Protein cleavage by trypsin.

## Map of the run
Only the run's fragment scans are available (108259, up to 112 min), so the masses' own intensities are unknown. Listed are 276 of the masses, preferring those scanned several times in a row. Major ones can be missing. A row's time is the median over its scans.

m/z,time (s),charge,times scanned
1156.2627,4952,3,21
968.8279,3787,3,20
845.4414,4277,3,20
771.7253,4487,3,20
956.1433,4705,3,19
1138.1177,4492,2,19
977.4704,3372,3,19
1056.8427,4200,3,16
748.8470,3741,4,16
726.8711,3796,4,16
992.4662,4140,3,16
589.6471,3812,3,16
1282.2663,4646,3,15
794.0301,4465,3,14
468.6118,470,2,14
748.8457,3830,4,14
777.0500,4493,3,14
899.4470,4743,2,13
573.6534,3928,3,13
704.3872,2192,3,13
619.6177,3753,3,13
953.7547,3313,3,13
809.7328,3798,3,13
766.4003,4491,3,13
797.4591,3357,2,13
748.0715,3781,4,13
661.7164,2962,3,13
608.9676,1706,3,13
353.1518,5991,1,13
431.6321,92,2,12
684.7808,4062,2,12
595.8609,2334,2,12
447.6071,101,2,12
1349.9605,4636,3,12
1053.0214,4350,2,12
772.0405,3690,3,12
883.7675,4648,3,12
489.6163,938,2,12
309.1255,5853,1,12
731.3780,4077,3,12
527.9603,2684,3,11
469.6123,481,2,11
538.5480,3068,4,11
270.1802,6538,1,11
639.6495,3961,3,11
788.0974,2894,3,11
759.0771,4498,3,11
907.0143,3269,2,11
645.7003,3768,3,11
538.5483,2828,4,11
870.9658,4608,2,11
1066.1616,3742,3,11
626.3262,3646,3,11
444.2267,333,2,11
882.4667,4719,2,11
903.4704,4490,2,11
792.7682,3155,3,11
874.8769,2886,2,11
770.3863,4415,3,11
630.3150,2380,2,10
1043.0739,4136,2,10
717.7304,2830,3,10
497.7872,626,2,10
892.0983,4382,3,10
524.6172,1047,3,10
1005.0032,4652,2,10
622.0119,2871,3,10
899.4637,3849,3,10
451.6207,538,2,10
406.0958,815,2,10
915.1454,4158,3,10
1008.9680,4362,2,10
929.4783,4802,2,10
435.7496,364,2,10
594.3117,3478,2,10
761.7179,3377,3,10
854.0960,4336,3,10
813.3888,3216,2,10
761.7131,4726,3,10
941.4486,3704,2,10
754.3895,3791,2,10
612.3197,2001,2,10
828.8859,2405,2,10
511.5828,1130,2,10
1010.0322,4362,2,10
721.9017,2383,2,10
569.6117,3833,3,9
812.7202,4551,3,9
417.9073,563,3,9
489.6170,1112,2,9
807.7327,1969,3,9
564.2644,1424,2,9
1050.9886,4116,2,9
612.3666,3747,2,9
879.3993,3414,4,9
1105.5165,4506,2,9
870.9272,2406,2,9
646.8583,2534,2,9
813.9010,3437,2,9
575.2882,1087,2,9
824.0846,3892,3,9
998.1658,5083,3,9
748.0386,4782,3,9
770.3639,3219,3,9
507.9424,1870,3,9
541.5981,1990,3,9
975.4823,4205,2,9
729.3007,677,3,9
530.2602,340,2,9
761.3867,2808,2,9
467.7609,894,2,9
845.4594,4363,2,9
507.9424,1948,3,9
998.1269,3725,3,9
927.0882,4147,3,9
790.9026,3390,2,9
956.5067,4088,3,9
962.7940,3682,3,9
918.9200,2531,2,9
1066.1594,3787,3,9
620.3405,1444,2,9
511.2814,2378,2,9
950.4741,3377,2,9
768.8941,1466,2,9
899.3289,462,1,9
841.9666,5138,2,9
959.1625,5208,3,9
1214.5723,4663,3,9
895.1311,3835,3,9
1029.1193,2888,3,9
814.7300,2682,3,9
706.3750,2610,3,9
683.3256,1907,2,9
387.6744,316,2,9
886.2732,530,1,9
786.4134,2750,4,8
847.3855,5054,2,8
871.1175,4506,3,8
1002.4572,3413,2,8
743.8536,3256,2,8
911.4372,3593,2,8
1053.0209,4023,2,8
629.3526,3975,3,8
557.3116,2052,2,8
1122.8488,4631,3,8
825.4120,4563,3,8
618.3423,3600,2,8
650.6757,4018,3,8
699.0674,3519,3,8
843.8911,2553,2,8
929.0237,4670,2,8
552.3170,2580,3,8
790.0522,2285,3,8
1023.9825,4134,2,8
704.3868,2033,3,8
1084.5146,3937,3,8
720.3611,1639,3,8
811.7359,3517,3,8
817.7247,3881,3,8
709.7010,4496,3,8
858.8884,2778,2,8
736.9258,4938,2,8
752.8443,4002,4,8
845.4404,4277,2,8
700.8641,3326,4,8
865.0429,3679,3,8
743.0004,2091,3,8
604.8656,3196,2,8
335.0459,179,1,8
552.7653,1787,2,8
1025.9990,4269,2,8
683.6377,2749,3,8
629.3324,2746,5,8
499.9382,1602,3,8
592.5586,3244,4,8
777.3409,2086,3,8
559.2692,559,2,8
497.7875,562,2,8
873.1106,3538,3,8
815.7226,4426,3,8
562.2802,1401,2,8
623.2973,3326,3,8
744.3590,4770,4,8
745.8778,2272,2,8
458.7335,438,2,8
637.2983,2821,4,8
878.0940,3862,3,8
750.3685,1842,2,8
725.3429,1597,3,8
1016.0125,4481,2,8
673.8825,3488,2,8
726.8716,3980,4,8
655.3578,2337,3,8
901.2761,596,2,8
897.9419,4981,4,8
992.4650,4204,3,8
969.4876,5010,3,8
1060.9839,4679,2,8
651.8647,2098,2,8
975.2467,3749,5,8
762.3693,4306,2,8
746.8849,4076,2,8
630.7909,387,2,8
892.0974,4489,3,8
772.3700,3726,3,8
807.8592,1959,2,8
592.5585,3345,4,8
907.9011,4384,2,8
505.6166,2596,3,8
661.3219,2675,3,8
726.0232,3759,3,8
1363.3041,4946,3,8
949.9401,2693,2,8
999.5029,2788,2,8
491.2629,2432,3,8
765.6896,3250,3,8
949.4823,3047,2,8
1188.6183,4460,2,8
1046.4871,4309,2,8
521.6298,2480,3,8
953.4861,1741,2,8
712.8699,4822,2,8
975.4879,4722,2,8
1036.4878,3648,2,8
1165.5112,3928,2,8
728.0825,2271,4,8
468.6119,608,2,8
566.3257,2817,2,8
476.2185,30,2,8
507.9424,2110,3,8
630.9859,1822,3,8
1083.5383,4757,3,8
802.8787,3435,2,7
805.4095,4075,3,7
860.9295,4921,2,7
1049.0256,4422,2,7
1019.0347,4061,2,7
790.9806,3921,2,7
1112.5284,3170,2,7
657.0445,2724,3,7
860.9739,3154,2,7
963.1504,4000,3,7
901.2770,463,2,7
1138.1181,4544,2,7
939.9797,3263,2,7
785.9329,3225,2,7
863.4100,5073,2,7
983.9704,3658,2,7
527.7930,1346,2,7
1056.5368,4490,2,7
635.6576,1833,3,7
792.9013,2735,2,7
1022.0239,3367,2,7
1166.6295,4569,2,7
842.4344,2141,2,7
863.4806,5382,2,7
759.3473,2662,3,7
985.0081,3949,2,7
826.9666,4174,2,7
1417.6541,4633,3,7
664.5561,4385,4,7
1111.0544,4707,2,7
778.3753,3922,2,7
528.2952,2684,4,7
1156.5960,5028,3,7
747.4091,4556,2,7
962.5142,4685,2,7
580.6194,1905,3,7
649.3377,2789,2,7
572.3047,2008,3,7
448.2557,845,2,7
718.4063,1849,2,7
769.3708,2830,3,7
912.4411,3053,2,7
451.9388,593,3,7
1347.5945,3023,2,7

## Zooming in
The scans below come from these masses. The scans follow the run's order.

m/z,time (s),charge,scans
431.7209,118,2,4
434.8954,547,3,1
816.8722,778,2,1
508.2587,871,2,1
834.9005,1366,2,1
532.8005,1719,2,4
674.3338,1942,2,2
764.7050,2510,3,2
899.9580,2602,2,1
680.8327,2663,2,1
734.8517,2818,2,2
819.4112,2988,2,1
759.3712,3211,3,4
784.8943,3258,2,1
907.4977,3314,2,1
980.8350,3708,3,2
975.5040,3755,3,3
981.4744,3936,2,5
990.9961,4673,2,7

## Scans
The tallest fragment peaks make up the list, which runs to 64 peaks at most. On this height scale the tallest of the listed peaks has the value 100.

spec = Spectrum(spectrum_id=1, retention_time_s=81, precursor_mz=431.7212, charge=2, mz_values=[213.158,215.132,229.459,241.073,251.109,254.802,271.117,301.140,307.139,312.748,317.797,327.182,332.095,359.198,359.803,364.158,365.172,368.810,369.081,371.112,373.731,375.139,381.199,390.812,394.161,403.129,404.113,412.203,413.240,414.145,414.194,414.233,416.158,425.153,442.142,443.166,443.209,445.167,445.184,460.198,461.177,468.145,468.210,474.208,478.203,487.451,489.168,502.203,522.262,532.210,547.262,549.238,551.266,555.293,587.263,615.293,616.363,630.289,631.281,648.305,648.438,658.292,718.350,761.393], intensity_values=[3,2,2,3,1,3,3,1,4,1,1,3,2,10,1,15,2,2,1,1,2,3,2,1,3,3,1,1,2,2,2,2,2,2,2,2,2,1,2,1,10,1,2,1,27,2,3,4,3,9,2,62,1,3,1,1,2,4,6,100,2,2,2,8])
Proposed peptide: TLVANGC[+57.0215]K
Confidence: near certain
Peak assignments:
  648.305 y(6)
  549.238 y(5)
  478.203 y(4)
  364.158 y(3)
  461.177 y(4)-NH3
  532.210 y(5)-NH3
  761.393 y(7)
  631.281 y(6)-NH3
  307.139 y(2)
  213.158 internal LV
  381.199 y(7)++

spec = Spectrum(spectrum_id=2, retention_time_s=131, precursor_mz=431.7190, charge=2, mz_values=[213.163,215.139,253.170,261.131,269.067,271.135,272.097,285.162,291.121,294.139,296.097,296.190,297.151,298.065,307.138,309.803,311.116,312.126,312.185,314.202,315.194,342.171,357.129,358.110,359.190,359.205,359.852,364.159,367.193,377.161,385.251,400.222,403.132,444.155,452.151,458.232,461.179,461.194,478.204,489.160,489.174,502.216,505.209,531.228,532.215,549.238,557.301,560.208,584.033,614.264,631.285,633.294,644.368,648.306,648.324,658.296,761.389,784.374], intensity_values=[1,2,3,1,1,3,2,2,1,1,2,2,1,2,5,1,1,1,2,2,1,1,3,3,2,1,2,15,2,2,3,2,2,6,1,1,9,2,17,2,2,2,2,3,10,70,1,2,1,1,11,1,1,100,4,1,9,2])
Same precursor as scan 1. Shared peaks include that scan's y(2), y(3), y(4), y(5), y(6) and y(7).
Proposed peptide: TLVANGC[+57.0215]K
Confidence: near certain
Peak assignments:
  648.306 y(6)
  549.238 y(5)
  478.204 y(4)
  364.159 y(3)
  631.285 y(6)-NH3
  532.215 y(5)-NH3
  461.179 y(4)-NH3
  761.389 y(7)
  307.138 y(2)
  385.251 b(4)
  215.139 b(2)
  296.190 b(3)-H2O
  314.202 b(3)
  403.132 internal ANGC[+57.0215]
  342.171 internal VANG

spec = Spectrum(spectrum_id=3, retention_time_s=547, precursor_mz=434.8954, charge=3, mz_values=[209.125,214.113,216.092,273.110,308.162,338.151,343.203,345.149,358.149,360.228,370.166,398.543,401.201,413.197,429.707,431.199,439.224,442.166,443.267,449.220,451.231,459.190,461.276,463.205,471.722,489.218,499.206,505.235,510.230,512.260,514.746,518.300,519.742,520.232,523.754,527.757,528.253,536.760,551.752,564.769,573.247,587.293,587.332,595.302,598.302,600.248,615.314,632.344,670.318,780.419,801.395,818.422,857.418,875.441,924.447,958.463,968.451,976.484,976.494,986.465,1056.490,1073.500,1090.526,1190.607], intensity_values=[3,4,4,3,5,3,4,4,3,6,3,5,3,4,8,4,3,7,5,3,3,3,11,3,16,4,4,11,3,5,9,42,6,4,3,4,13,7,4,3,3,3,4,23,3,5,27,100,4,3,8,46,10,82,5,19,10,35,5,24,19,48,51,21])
Proposed peptide: LVNTGWNGTGKR
Confidence: near certain
Peak assignments:
  632.344 y(6)
  875.441 y(8)
  1090.526 y(10)
  1073.500 y(10)-NH3
  818.422 y(7)
  518.300 y(5)
  615.314 y(6)-NH3
  595.302 y(11)++
  461.276 y(4)
  429.707 y(8)-NH3++
  801.395 y(7)-NH3
  536.760 y(10)-H2O++
  360.228 y(3)
  308.162 y(6)-NH3++
  443.267 y(4)-H2O
  976.494 y(9)
  343.203 y(3)-NH3
  358.149 internal GWN
  401.201 y(7)-NH3++

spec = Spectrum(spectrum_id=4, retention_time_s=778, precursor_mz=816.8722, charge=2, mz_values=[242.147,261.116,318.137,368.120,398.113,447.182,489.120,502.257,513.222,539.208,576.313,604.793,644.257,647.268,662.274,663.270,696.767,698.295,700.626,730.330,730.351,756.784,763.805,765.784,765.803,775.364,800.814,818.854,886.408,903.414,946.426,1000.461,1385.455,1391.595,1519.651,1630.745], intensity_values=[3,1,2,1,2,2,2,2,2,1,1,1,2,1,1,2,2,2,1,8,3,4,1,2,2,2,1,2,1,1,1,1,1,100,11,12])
Proposed peptide: IQPYGESQPDADANK
Confidence: very likely
Peak assignments:
  1391.595 y(13)
  1519.651 y(14)
  730.330 y(7)
  242.147 b(2)
  447.182 internal PYGE
  775.364 b(7)
  502.257 b(4)
  662.274 internal PYGESQ
  1000.461 b(9)
  903.414 b(8)

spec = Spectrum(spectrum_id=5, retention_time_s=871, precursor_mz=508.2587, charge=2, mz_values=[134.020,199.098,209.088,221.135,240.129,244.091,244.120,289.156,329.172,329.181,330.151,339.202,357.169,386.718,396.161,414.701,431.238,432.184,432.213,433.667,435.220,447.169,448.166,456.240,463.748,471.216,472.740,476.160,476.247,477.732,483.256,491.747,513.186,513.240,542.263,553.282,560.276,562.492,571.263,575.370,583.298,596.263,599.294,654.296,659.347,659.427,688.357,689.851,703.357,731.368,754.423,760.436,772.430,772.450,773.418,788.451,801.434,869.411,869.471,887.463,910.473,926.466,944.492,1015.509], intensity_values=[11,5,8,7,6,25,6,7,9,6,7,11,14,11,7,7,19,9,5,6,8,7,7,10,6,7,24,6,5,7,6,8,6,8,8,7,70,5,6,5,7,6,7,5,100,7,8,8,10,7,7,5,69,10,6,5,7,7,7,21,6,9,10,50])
Proposed peptide: AGDLVEFHK
Confidence: near certain
Peak assignments:
  659.347 y(5)
  560.276 y(4)
  772.430 y(6)
  1015.509 p
  244.091 b(3)
  472.740 y(8)++
  887.463 y(7)
  431.238 y(3)
  357.169 b(4)
  386.718 y(6)++
  456.240 b(5)
  926.466 y(8)-H2O
  542.263 y(4)-H2O
  513.240 internal VEFH
  754.423 y(6)-H2O
  869.411 b(8)
  329.181 a(4)

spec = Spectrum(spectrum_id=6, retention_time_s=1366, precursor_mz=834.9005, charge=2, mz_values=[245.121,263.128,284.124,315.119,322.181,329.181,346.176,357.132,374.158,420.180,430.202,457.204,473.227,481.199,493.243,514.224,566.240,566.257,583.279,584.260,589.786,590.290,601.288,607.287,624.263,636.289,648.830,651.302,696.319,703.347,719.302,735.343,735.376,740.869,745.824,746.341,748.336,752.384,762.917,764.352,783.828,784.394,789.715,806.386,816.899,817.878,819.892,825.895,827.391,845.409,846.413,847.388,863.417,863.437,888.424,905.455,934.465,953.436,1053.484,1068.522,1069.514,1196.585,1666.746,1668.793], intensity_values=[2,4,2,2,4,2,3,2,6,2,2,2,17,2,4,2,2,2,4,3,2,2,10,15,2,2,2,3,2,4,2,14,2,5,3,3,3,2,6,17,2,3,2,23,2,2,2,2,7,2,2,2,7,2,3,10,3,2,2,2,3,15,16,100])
Proposed peptide: TSGQVQYVAQNGNFR
Confidence: near certain
Peak assignments:
  1668.793 p
  806.386 y(7)
  473.227 b(5)
  764.352 b(7)
  607.287 y(5)
  1196.585 y(10)
  735.343 y(6)
  601.288 b(6)
  905.455 y(8)
  863.417 b(8)
  374.158 b(4)
  740.869 y(13)++
  583.279 b(6)-H2O
  322.181 y(2)
  493.243 y(4)
  934.465 b(9)
  888.424 y(8)-NH3
  746.341 b(7)-H2O
  584.260 b(6)-NH3
  784.394 y(14)++
  1068.522 y(9)
  846.413 b(8)-NH3
  590.290 y(10)-NH3++
  825.895 p-H2O++
  357.132 b(4)-NH3
  845.409 b(8)-H2O

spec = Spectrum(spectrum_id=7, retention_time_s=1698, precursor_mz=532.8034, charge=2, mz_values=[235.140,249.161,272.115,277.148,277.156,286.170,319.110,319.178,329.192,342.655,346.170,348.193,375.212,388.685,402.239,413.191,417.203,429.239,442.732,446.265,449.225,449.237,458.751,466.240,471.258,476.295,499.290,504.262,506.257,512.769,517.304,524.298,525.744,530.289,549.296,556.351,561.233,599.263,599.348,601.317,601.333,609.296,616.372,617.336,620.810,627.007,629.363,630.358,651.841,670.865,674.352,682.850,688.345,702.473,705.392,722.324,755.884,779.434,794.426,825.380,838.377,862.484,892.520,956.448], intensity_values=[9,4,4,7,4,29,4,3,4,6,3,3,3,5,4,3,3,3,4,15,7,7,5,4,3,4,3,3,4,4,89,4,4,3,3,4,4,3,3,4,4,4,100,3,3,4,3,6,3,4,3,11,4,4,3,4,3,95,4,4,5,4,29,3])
Proposed peptide: TALYVATVAR
Confidence: very likely
Peak assignments:
  616.372 y(6)
  779.434 y(7)
  517.304 y(5)
  892.520 y(8)
  286.170 b(3)
  446.265 y(4)
  449.237 b(4)
  524.298 p-NH3++
  601.333 b(6)-H2O
  499.290 y(5)-H2O
  429.239 y(4)-NH3
  530.289 b(5)-H2O
  599.348 y(6)-NH3

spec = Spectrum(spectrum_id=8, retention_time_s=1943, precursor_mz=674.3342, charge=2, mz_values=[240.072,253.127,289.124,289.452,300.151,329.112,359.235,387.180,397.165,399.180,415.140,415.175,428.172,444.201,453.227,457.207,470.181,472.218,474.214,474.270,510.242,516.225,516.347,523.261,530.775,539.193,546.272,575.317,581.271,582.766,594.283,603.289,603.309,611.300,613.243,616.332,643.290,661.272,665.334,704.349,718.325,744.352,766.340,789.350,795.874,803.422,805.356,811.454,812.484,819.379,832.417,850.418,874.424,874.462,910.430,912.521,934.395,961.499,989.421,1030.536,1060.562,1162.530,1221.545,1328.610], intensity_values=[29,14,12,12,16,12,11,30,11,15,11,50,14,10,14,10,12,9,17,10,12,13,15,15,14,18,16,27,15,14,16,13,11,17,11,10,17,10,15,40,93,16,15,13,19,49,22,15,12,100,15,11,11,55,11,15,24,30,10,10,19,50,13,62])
Proposed peptide: TGEVSAVEASIER
Confidence: near certain
Peak assignments:
  874.462 y(8)
  803.422 y(7)
  704.349 y(6)
  387.180 b(4)
  961.499 y(9)
  575.317 y(5)
  1060.562 y(10)
  474.214 b(5)
  665.334 p-H2O++
  530.775 y(10)++

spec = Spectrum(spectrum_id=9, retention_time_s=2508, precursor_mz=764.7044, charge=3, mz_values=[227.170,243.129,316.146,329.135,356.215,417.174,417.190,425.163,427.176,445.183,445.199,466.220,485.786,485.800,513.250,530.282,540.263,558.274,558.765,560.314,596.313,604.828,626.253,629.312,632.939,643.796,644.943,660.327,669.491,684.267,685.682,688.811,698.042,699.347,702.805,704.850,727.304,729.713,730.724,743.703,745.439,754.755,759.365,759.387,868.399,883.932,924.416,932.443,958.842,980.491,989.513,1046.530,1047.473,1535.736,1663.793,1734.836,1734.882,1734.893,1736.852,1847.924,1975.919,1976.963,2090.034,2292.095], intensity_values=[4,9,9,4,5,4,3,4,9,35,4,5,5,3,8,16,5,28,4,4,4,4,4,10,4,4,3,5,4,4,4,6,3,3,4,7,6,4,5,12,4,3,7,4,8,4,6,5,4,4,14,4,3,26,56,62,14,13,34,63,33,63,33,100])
Proposed peptide: SDIEIAQECEM[+15.9949]QPITKIAEK
Confidence: very likely
Peak assignments:
  2292.095 p
  1847.924 y(16)
  1976.963 y(17)
  1734.836 y(15)
  1663.793 y(14)
  2090.034 y(18)
  558.274 b(5)
  1535.736 y(13)
  530.282 a(5)
  629.312 b(6)
  427.176 b(4)-H2O
  316.146 b(3)
  868.399 b(8)-H2O
  759.365 y(13)-H2O++
  356.215 internal IEI
  540.263 b(5)-H2O
  445.199 b(4)

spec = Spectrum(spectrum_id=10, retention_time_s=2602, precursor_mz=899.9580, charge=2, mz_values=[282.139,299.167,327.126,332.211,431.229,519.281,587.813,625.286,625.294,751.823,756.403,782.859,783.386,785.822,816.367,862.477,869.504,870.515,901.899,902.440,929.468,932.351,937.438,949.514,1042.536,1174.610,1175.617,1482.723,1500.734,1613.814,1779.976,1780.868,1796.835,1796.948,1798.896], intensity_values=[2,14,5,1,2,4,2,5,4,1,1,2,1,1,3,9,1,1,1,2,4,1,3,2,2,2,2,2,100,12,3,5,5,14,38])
Proposed peptide: NAIPNDPQSPFVTSGVR
Confidence: very likely
Peak assignments:
  1500.734 y(14)
  1798.896 p
  299.167 b(3)
  1613.814 y(15)
  862.477 y(8)
  327.126 internal PND
  519.281 y(5)
  625.294 b(6)
  937.438 b(9)
  587.813 y(11)++
  1482.723 y(14)-H2O
  1175.617 y(11) isotope
  949.514 y(9)
  1174.610 y(11)
  431.229 internal SPFV

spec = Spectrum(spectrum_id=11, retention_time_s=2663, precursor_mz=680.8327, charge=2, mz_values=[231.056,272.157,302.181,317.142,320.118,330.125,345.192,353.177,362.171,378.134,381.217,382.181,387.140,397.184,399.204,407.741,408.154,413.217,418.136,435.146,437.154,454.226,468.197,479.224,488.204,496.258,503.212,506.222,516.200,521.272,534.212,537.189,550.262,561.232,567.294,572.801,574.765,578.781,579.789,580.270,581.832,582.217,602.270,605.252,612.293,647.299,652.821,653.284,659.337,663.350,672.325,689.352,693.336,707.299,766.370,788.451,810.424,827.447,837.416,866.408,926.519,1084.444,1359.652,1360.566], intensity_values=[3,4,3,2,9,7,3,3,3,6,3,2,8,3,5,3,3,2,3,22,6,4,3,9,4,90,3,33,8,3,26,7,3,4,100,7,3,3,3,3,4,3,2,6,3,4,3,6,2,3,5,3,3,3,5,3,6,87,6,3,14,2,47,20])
Proposed peptide: GFDDVFLAPHSR
Confidence: near certain
Peak assignments:
  567.294 y(5)
  496.258 y(4)
  827.447 y(7)
  506.222 a(5)
  534.212 b(5)
  435.146 b(4)
  926.519 y(8)
  320.118 b(3)
  479.224 y(4)-NH3
  516.200 b(5)-H2O
  330.125 internal DDV
  810.424 y(7)-NH3
  672.325 p-NH3++
  399.204 y(3)
  550.262 b(10)++
  521.272 y(9)++
  231.056 internal DD
  663.350 y(6)-NH3
  578.781 y(10)++
  382.181 y(3)-NH3

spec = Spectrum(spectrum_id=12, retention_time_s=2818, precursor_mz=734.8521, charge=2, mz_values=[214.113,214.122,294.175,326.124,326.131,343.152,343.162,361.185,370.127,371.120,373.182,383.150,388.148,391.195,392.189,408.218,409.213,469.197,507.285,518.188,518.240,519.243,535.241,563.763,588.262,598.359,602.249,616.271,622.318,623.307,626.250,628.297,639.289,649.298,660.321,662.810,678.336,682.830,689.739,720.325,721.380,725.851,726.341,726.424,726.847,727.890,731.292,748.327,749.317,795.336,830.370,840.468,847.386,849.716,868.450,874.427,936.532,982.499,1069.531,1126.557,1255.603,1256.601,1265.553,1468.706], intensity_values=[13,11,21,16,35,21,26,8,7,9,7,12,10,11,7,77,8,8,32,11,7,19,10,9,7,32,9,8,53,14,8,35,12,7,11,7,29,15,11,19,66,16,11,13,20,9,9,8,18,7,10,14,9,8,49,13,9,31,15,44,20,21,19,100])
Proposed peptide: NVEGSNFVDVNFK
Confidence: near certain
Peak assignments:
  1468.706 p
  408.218 y(3)
  721.380 y(6)
  622.318 y(5)
  868.450 y(7)
  1126.557 y(10)
  628.297 y(11)++
  326.131 b(3)-NH3
  507.285 y(4)
  982.499 y(8)
  343.162 b(3)
  1256.601 y(11) isotope
  1255.603 y(11)
  720.325 a(7)
  725.851 p-H2O++
  1069.531 y(9)
  383.150 b(4)-NH3
  726.341 p-NH3++
  214.122 b(2)
  391.195 y(3)-NH3
  388.148 internal EGSN
  830.370 b(8)-NH3
  847.386 b(8)
  731.292 b(7)-NH3
  469.197 b(5)-H2O
  361.185 internal NFV
  748.327 b(7)

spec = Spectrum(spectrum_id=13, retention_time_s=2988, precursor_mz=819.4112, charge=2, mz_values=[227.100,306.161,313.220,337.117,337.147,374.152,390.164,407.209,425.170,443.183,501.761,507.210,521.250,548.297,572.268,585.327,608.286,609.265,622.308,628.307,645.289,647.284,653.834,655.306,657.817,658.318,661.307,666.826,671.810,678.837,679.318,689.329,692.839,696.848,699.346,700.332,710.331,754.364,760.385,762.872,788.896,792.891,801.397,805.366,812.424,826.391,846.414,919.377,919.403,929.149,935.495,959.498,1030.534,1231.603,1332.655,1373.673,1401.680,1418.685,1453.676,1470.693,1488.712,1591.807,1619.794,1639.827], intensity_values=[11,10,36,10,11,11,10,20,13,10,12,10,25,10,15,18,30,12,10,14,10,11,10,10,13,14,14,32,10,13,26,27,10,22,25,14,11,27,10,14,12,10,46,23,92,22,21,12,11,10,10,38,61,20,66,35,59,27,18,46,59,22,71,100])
Proposed peptide: IAKPEC[+57.0215]IFASNTSSL
Confidence: near certain
Peak assignments:
  812.424 b(7)
  1332.655 b(12)
  1030.534 b(9)
  1401.680 b(13)-H2O
  1488.712 b(14)-H2O
  959.498 b(8)
  313.220 b(3)
  666.826 b(12)++
  608.286 y(6)
  754.364 y(14)-NH3++
  679.318 y(7)
  521.250 y(5)
  699.346 b(6)
  826.391 y(8)
  1231.603 b(11)
  407.209 y(4)
  1453.676 y(13)
  661.307 y(7)-H2O
  658.318 b(12)-NH3++
  762.872 y(14)++
  657.817 b(12)-H2O++
  227.100 internal PE
  710.331 b(13)++
  647.284 internal PEC[+57.0215]IF
  306.161 y(3)

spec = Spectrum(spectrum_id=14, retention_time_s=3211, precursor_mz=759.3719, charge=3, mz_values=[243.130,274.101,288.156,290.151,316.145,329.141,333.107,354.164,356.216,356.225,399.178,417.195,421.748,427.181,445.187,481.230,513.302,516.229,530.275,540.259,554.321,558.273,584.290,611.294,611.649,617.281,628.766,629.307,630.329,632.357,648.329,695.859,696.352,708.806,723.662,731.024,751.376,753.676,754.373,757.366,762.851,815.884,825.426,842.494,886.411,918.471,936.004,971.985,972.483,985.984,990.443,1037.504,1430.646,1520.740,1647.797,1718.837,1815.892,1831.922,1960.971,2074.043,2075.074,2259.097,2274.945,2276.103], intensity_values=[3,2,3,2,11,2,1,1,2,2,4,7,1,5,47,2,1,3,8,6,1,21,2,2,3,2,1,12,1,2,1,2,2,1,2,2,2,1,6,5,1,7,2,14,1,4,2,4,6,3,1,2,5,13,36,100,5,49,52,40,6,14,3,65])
Against scan 9, the neutral mass is about 16.00 Da lighter. Recurring here: that scan's b(3), b(5) and b(6). Moved by the same mass: scan 9's y(14) to 1647.797, y(15) to 1718.837, y(16) to 1831.922, y(17) to 1960.971, y(18) to 2074.043.
Proposed peptide: SDIEIAQECEMQPITKIAEK
Confidence: very likely
Peak assignments:
  1718.837 y(15)
  2276.103 p
  1960.971 y(17)
  1831.922 y(16)
  445.187 b(4)
  2074.043 y(18)
  1647.797 y(14)
  558.273 b(5)
  629.307 b(6)
  316.145 b(3)
  530.275 a(5)
  417.195 a(4)
  815.884 y(14)-NH3++
  540.259 b(5)-H2O
  972.483 y(17)-NH3++
  427.181 b(4)-H2O
  757.366 b(7)
  971.985 y(17)-H2O++
  288.156 a(3)
  356.216 internal IEI
  611.294 b(6)-H2O
  695.859 y(12)++
  751.376 y(13)-H2O++
  329.141 internal AQE
  886.411 b(8)

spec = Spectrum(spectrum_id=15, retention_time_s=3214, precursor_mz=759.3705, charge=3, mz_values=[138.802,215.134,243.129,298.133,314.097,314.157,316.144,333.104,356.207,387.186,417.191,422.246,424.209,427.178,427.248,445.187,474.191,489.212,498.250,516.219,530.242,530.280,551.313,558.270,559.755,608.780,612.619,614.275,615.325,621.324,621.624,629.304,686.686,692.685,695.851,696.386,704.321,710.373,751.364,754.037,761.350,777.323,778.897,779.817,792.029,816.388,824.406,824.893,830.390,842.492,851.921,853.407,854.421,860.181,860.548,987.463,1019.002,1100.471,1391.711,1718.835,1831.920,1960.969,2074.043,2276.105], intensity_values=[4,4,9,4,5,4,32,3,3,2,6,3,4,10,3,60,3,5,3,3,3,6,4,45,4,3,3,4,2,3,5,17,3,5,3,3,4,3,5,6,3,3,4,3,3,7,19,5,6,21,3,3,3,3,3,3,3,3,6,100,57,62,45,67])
The same precursor as scan 14 and at about the same time. Shared peaks include that scan's b(4), b(5), b(6), y(12)++, y(15), y(16), y(17) and y(18).
Proposed peptide: SDIEIAQECEMQPITKIAEK
Confidence: likely
Peak assignments:
  1718.835 y(15)
  2276.105 p
  1960.969 y(17)
  445.187 b(4)
  1831.920 y(16)
  558.270 b(5)
  2074.043 y(18)
  316.144 b(3)
  824.406 y(14)++
  629.304 b(6)
  427.178 b(4)-H2O
  530.280 a(5)
  751.364 y(13)-H2O++
  298.133 b(3)-H2O
  1100.471 b(10)-H2O
  695.851 y(12)++

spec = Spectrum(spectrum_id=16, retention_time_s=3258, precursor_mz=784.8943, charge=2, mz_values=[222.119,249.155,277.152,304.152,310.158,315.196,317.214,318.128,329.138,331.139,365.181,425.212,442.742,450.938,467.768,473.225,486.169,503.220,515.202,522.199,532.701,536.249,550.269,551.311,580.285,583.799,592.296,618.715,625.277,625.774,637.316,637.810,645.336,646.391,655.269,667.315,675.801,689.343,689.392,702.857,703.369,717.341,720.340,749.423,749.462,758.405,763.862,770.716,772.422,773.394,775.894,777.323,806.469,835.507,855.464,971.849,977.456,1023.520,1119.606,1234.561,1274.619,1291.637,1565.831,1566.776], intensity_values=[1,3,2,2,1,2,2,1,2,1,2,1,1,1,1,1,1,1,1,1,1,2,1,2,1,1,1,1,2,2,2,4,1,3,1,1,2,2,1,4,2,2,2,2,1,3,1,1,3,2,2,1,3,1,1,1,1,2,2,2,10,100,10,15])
Proposed peptide: YLPNGGC[+57.0215]GVVSFGLK at M+1
Confidence: near certain
Peak assignments:
  1291.637 y(13)
  1274.619 y(13)-NH3
  702.857 y(14)++
  637.810 y(13)-NH3++
  806.469 y(8)
  249.155 a(2)
  551.311 y(5)
  1234.561 b(12)-NH3
  277.152 b(2)
  317.214 y(3)
  1023.520 y(10)
  637.316 y(13)-H2O++
  486.169 internal PNGGC[+57.0215]

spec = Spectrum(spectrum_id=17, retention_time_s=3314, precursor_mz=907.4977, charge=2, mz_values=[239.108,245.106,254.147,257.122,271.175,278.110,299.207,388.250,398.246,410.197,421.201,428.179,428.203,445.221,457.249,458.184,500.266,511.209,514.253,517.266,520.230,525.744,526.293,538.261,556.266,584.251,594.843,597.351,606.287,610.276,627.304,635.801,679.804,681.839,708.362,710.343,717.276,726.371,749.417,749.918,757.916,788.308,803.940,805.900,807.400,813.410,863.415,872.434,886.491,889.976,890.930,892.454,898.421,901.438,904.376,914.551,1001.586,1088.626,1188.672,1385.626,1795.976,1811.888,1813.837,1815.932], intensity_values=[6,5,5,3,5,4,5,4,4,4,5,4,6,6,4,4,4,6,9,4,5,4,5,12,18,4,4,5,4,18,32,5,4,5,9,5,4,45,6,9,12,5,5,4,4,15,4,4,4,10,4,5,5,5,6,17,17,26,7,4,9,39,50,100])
Proposed peptide: EAVQQAVSSPLLETTIK
Confidence: likely
Peak assignments:
  726.371 b(7)
  627.304 b(6)
  1088.626 y(10)
  556.266 b(5)
  610.276 b(6)-NH3
  914.551 y(8)
  1001.586 y(9)
  813.410 b(8)
  757.916 y(14)++
  538.261 b(5)-H2O
  749.918 y(14)-NH3++ isotope
  708.362 b(7)-H2O
  749.417 y(14)-NH3++
  428.203 b(4)
  410.197 b(4)-H2O

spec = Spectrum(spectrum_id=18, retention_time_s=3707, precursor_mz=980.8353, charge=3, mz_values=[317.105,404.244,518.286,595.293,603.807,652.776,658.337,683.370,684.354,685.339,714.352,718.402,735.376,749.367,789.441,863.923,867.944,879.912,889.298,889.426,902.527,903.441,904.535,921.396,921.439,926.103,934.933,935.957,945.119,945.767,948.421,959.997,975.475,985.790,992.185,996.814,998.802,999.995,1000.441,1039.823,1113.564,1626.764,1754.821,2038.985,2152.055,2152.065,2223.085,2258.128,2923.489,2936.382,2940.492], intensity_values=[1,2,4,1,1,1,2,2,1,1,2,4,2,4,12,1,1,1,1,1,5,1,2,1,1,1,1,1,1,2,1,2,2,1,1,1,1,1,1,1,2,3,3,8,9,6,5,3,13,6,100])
Proposed peptide: KAGEP[+15.9949]LAPGANPSYGAEQNGLLASLNSVAK
Confidence: long shot
Peak assignments:
  2940.492 p
  789.441 y(8)
  2038.985 b(21)
  2152.065 b(22)
  902.527 y(9)
  2223.085 b(23)
  749.367 b(16)++
  718.402 y(7)
  518.286 y(5)
  1754.821 b(18)
  1626.764 b(17)
  2258.128 y(23)
  404.244 y(4)
  683.370 b(7)
  959.997 y(19)++
  595.293 b(13)-NH3++
  867.944 y(17)++
  685.339 b(14)++
  603.807 b(13)++
  934.933 b(19)++

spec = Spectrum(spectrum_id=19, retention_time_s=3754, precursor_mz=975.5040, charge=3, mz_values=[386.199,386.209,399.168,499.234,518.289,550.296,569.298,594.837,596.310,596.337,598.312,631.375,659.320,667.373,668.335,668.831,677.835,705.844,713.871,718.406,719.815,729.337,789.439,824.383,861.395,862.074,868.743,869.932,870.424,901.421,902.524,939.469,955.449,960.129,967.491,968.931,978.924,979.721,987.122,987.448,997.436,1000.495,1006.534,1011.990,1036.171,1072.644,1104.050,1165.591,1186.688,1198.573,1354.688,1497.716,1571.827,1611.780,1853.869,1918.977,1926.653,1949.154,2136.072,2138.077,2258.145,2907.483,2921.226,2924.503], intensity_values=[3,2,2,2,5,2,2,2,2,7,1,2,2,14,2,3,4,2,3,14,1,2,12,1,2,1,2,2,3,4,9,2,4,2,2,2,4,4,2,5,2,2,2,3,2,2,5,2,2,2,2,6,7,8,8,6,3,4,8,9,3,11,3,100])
Proposed peptide: KAGEPLAPGANPSYGAEQNGLLASLNSVAK
Confidence: very likely
Peak assignments:
  2924.503 p
  718.406 y(7)
  667.373 b(7)
  789.439 y(8)
  902.524 y(9)
  2136.072 b(22)
  596.337 b(6)
  1571.827 y(16)
  1918.977 y(19)
  518.289 y(5)
  1104.050 b(23)++
  955.449 b(20)++
  2258.145 y(23)
  1011.990 b(21)++
  668.831 b(14)-NH3++
  713.871 y(14)-NH3++
  386.199 b(4)
  1354.688 y(28)-NH3++
  1072.644 y(11)
  705.844 b(15)++
  631.375 y(6)
  1186.688 y(12)
  861.395 b(18)-NH3++
  668.335 b(14)-H2O++
  1006.534 b(11)

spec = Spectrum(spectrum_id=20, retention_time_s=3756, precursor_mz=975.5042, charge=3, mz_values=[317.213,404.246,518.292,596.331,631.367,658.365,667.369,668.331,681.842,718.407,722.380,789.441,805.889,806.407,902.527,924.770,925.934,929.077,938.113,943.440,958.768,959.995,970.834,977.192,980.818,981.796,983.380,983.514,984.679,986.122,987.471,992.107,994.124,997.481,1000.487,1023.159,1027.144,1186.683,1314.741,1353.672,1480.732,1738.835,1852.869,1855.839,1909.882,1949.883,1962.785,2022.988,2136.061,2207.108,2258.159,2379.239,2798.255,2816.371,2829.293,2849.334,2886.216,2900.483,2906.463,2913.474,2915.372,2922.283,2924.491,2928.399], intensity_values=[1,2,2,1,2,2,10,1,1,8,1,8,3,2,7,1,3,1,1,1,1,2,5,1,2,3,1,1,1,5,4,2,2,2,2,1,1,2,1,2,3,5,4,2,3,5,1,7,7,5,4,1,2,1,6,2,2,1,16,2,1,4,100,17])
Same precursor as scan 19 and at about the same time. Shared peaks include that scan's b(22), y(5), y(6), y(7), y(8), y(9), y(12) and y(23).
Proposed peptide: KAGEPLAPGANPSYGAEQNGLLASLNSVAK
Confidence: near certain
Peak assignments:
  2924.491 p
  667.369 b(7)
  718.407 y(7)
  789.441 y(8)
  2022.988 b(21)
  2136.061 b(22)
  902.527 y(9)
  1738.835 b(18)
  2207.108 b(23)
  2258.159 y(23)
  1852.869 b(19)
  1909.882 b(20)
  805.889 b(17)++
  518.292 y(5)
  1353.672 b(14)
  959.995 y(19)++
  404.246 y(4)
  1186.683 y(12)
  631.367 y(6)
  317.213 y(3)
  1314.741 y(13)
  668.331 b(14)-H2O++
  596.331 b(6)
  722.380 y(14)++

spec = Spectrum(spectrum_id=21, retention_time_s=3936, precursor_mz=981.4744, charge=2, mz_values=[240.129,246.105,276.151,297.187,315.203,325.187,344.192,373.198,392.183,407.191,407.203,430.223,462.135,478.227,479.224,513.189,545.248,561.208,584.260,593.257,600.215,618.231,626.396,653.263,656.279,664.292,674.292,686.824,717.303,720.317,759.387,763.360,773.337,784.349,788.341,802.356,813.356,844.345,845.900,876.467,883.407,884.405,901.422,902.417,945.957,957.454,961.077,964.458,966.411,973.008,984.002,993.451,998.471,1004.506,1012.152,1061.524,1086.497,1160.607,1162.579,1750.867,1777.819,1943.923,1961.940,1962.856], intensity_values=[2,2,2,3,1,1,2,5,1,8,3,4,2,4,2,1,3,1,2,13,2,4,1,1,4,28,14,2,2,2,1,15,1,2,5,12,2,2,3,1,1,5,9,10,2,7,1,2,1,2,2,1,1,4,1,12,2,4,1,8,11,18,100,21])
Proposed peptide: AISASDEQVGQLVADAMEK
Confidence: near certain
Peak assignments:
  1961.940 p
  664.292 y(6)
  763.360 y(7)
  674.292 b(7)
  593.257 y(5)
  1061.524 y(10)
  802.356 b(8)
  1777.819 y(17)
  901.422 b(9)
  407.191 y(3)
  884.405 b(9)-NH3
  1004.506 y(9)
  656.279 b(7)-H2O
  1160.607 y(11)
  430.223 b(5)
  478.227 y(4)
  845.900 y(16)++
  545.248 b(6)
  276.151 y(2)
  246.105 internal SAS
  1086.497 b(11)
  945.957 y(18)++
  784.349 b(8)-H2O
  325.187 b(4)-H2O
  883.407 b(9)-H2O

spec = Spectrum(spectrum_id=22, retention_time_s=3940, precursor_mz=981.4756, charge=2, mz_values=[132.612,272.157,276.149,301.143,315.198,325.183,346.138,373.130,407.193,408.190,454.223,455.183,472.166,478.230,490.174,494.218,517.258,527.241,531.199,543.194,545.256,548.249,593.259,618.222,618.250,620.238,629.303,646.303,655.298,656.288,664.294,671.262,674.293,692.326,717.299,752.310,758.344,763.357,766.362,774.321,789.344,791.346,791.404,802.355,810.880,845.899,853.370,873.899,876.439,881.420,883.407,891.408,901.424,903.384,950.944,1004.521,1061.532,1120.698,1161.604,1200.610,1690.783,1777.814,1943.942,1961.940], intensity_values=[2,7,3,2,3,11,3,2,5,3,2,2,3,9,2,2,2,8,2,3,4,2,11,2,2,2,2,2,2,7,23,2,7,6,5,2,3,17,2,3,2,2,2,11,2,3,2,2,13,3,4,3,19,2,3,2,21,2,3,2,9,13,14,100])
The same precursor as scan 21 and at about the same time. The peaks in common include scan 21's y(4), y(5), y(6), y(7), y(9), y(10), y(16)++ and y(17).
Proposed peptide: AISASDEQVGQLVADAMEK
Confidence: near certain
Peak assignments:
  1961.940 p
  664.294 y(6)
  1061.532 y(10)
  901.424 b(9)
  763.357 y(7)
  876.439 y(8)
  1777.814 y(17)
  802.355 b(8)
  593.259 y(5)
  325.183 b(4)-H2O
  1690.783 y(16)
  478.230 y(4)
  527.241 b(6)-H2O
  674.293 b(7)
  272.157 b(3)
  656.288 b(7)-H2O
  407.193 y(3)
  545.256 b(6)
  883.407 b(9)-H2O
  845.899 y(16)++
  276.149 y(2)
  758.344 y(14)-NH3++
  646.303 a(7)
  373.130 internal DEQ
  517.258 a(6)
  1004.521 y(9)

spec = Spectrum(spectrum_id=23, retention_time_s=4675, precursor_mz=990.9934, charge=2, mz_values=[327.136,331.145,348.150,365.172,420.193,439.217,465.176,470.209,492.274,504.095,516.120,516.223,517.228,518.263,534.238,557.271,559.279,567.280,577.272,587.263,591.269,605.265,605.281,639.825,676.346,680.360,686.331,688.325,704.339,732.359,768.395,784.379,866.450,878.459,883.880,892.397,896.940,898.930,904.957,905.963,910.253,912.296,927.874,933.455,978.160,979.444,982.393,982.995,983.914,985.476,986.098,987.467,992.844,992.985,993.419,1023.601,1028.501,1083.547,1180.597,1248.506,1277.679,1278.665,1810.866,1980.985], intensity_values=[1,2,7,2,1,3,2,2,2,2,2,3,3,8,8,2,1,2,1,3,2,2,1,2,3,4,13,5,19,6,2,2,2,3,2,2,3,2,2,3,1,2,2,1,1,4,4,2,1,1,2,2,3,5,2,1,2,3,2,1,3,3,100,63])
Proposed peptide: AVPYSWPWQVSLQYEK
Confidence: near certain
Peak assignments:
  1810.866 y(14)
  1980.985 p
  704.339 b(6)
  686.331 b(6)-H2O
  518.263 b(5)
  732.359 y(11)++
  680.360 y(5)
  439.217 y(3)
  676.346 a(6)
  896.940 y(14)-H2O++
  987.467 b(8)
  866.450 y(7)
  567.280 y(4)
  1180.597 y(9)

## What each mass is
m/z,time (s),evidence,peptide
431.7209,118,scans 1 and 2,TLVANGC[+57.0215]K
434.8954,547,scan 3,LVNTGWNGTGKR
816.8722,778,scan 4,IQPYGESQPDADANK
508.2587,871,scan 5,AGDLVEFHK
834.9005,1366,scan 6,TSGQVQYVAQNGNFR
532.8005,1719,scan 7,TALYVATVAR
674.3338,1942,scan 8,TGEVSAVEASIER
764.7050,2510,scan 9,SDIEIAQECEM[+15.9949]QPITKIAEK
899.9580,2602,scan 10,NAIPNDPQSPFVTSGVR
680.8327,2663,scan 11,GFDDVFLAPHSR
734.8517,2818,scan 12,NVEGSNFVDVNFK
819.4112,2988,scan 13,IAKPEC[+57.0215]IFASNTSSL
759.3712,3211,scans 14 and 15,SDIEIAQECEMQPITKIAEK
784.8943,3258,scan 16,YLPNGGC[+57.0215]GVVSFGLK at M+1
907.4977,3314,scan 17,EAVQQAVSSPLLETTIK (uncertain)
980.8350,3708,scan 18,KAGEP[+15.9949]LAPGANPSYGAEQNGLLASLNSVAK (only a guess)
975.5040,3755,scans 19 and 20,KAGEPLAPGANPSYGAEQNGLLASLNSVAK
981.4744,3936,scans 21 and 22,AISASDEQVGQLVADAMEK
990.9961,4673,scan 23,AVPYSWPWQVSLQYEK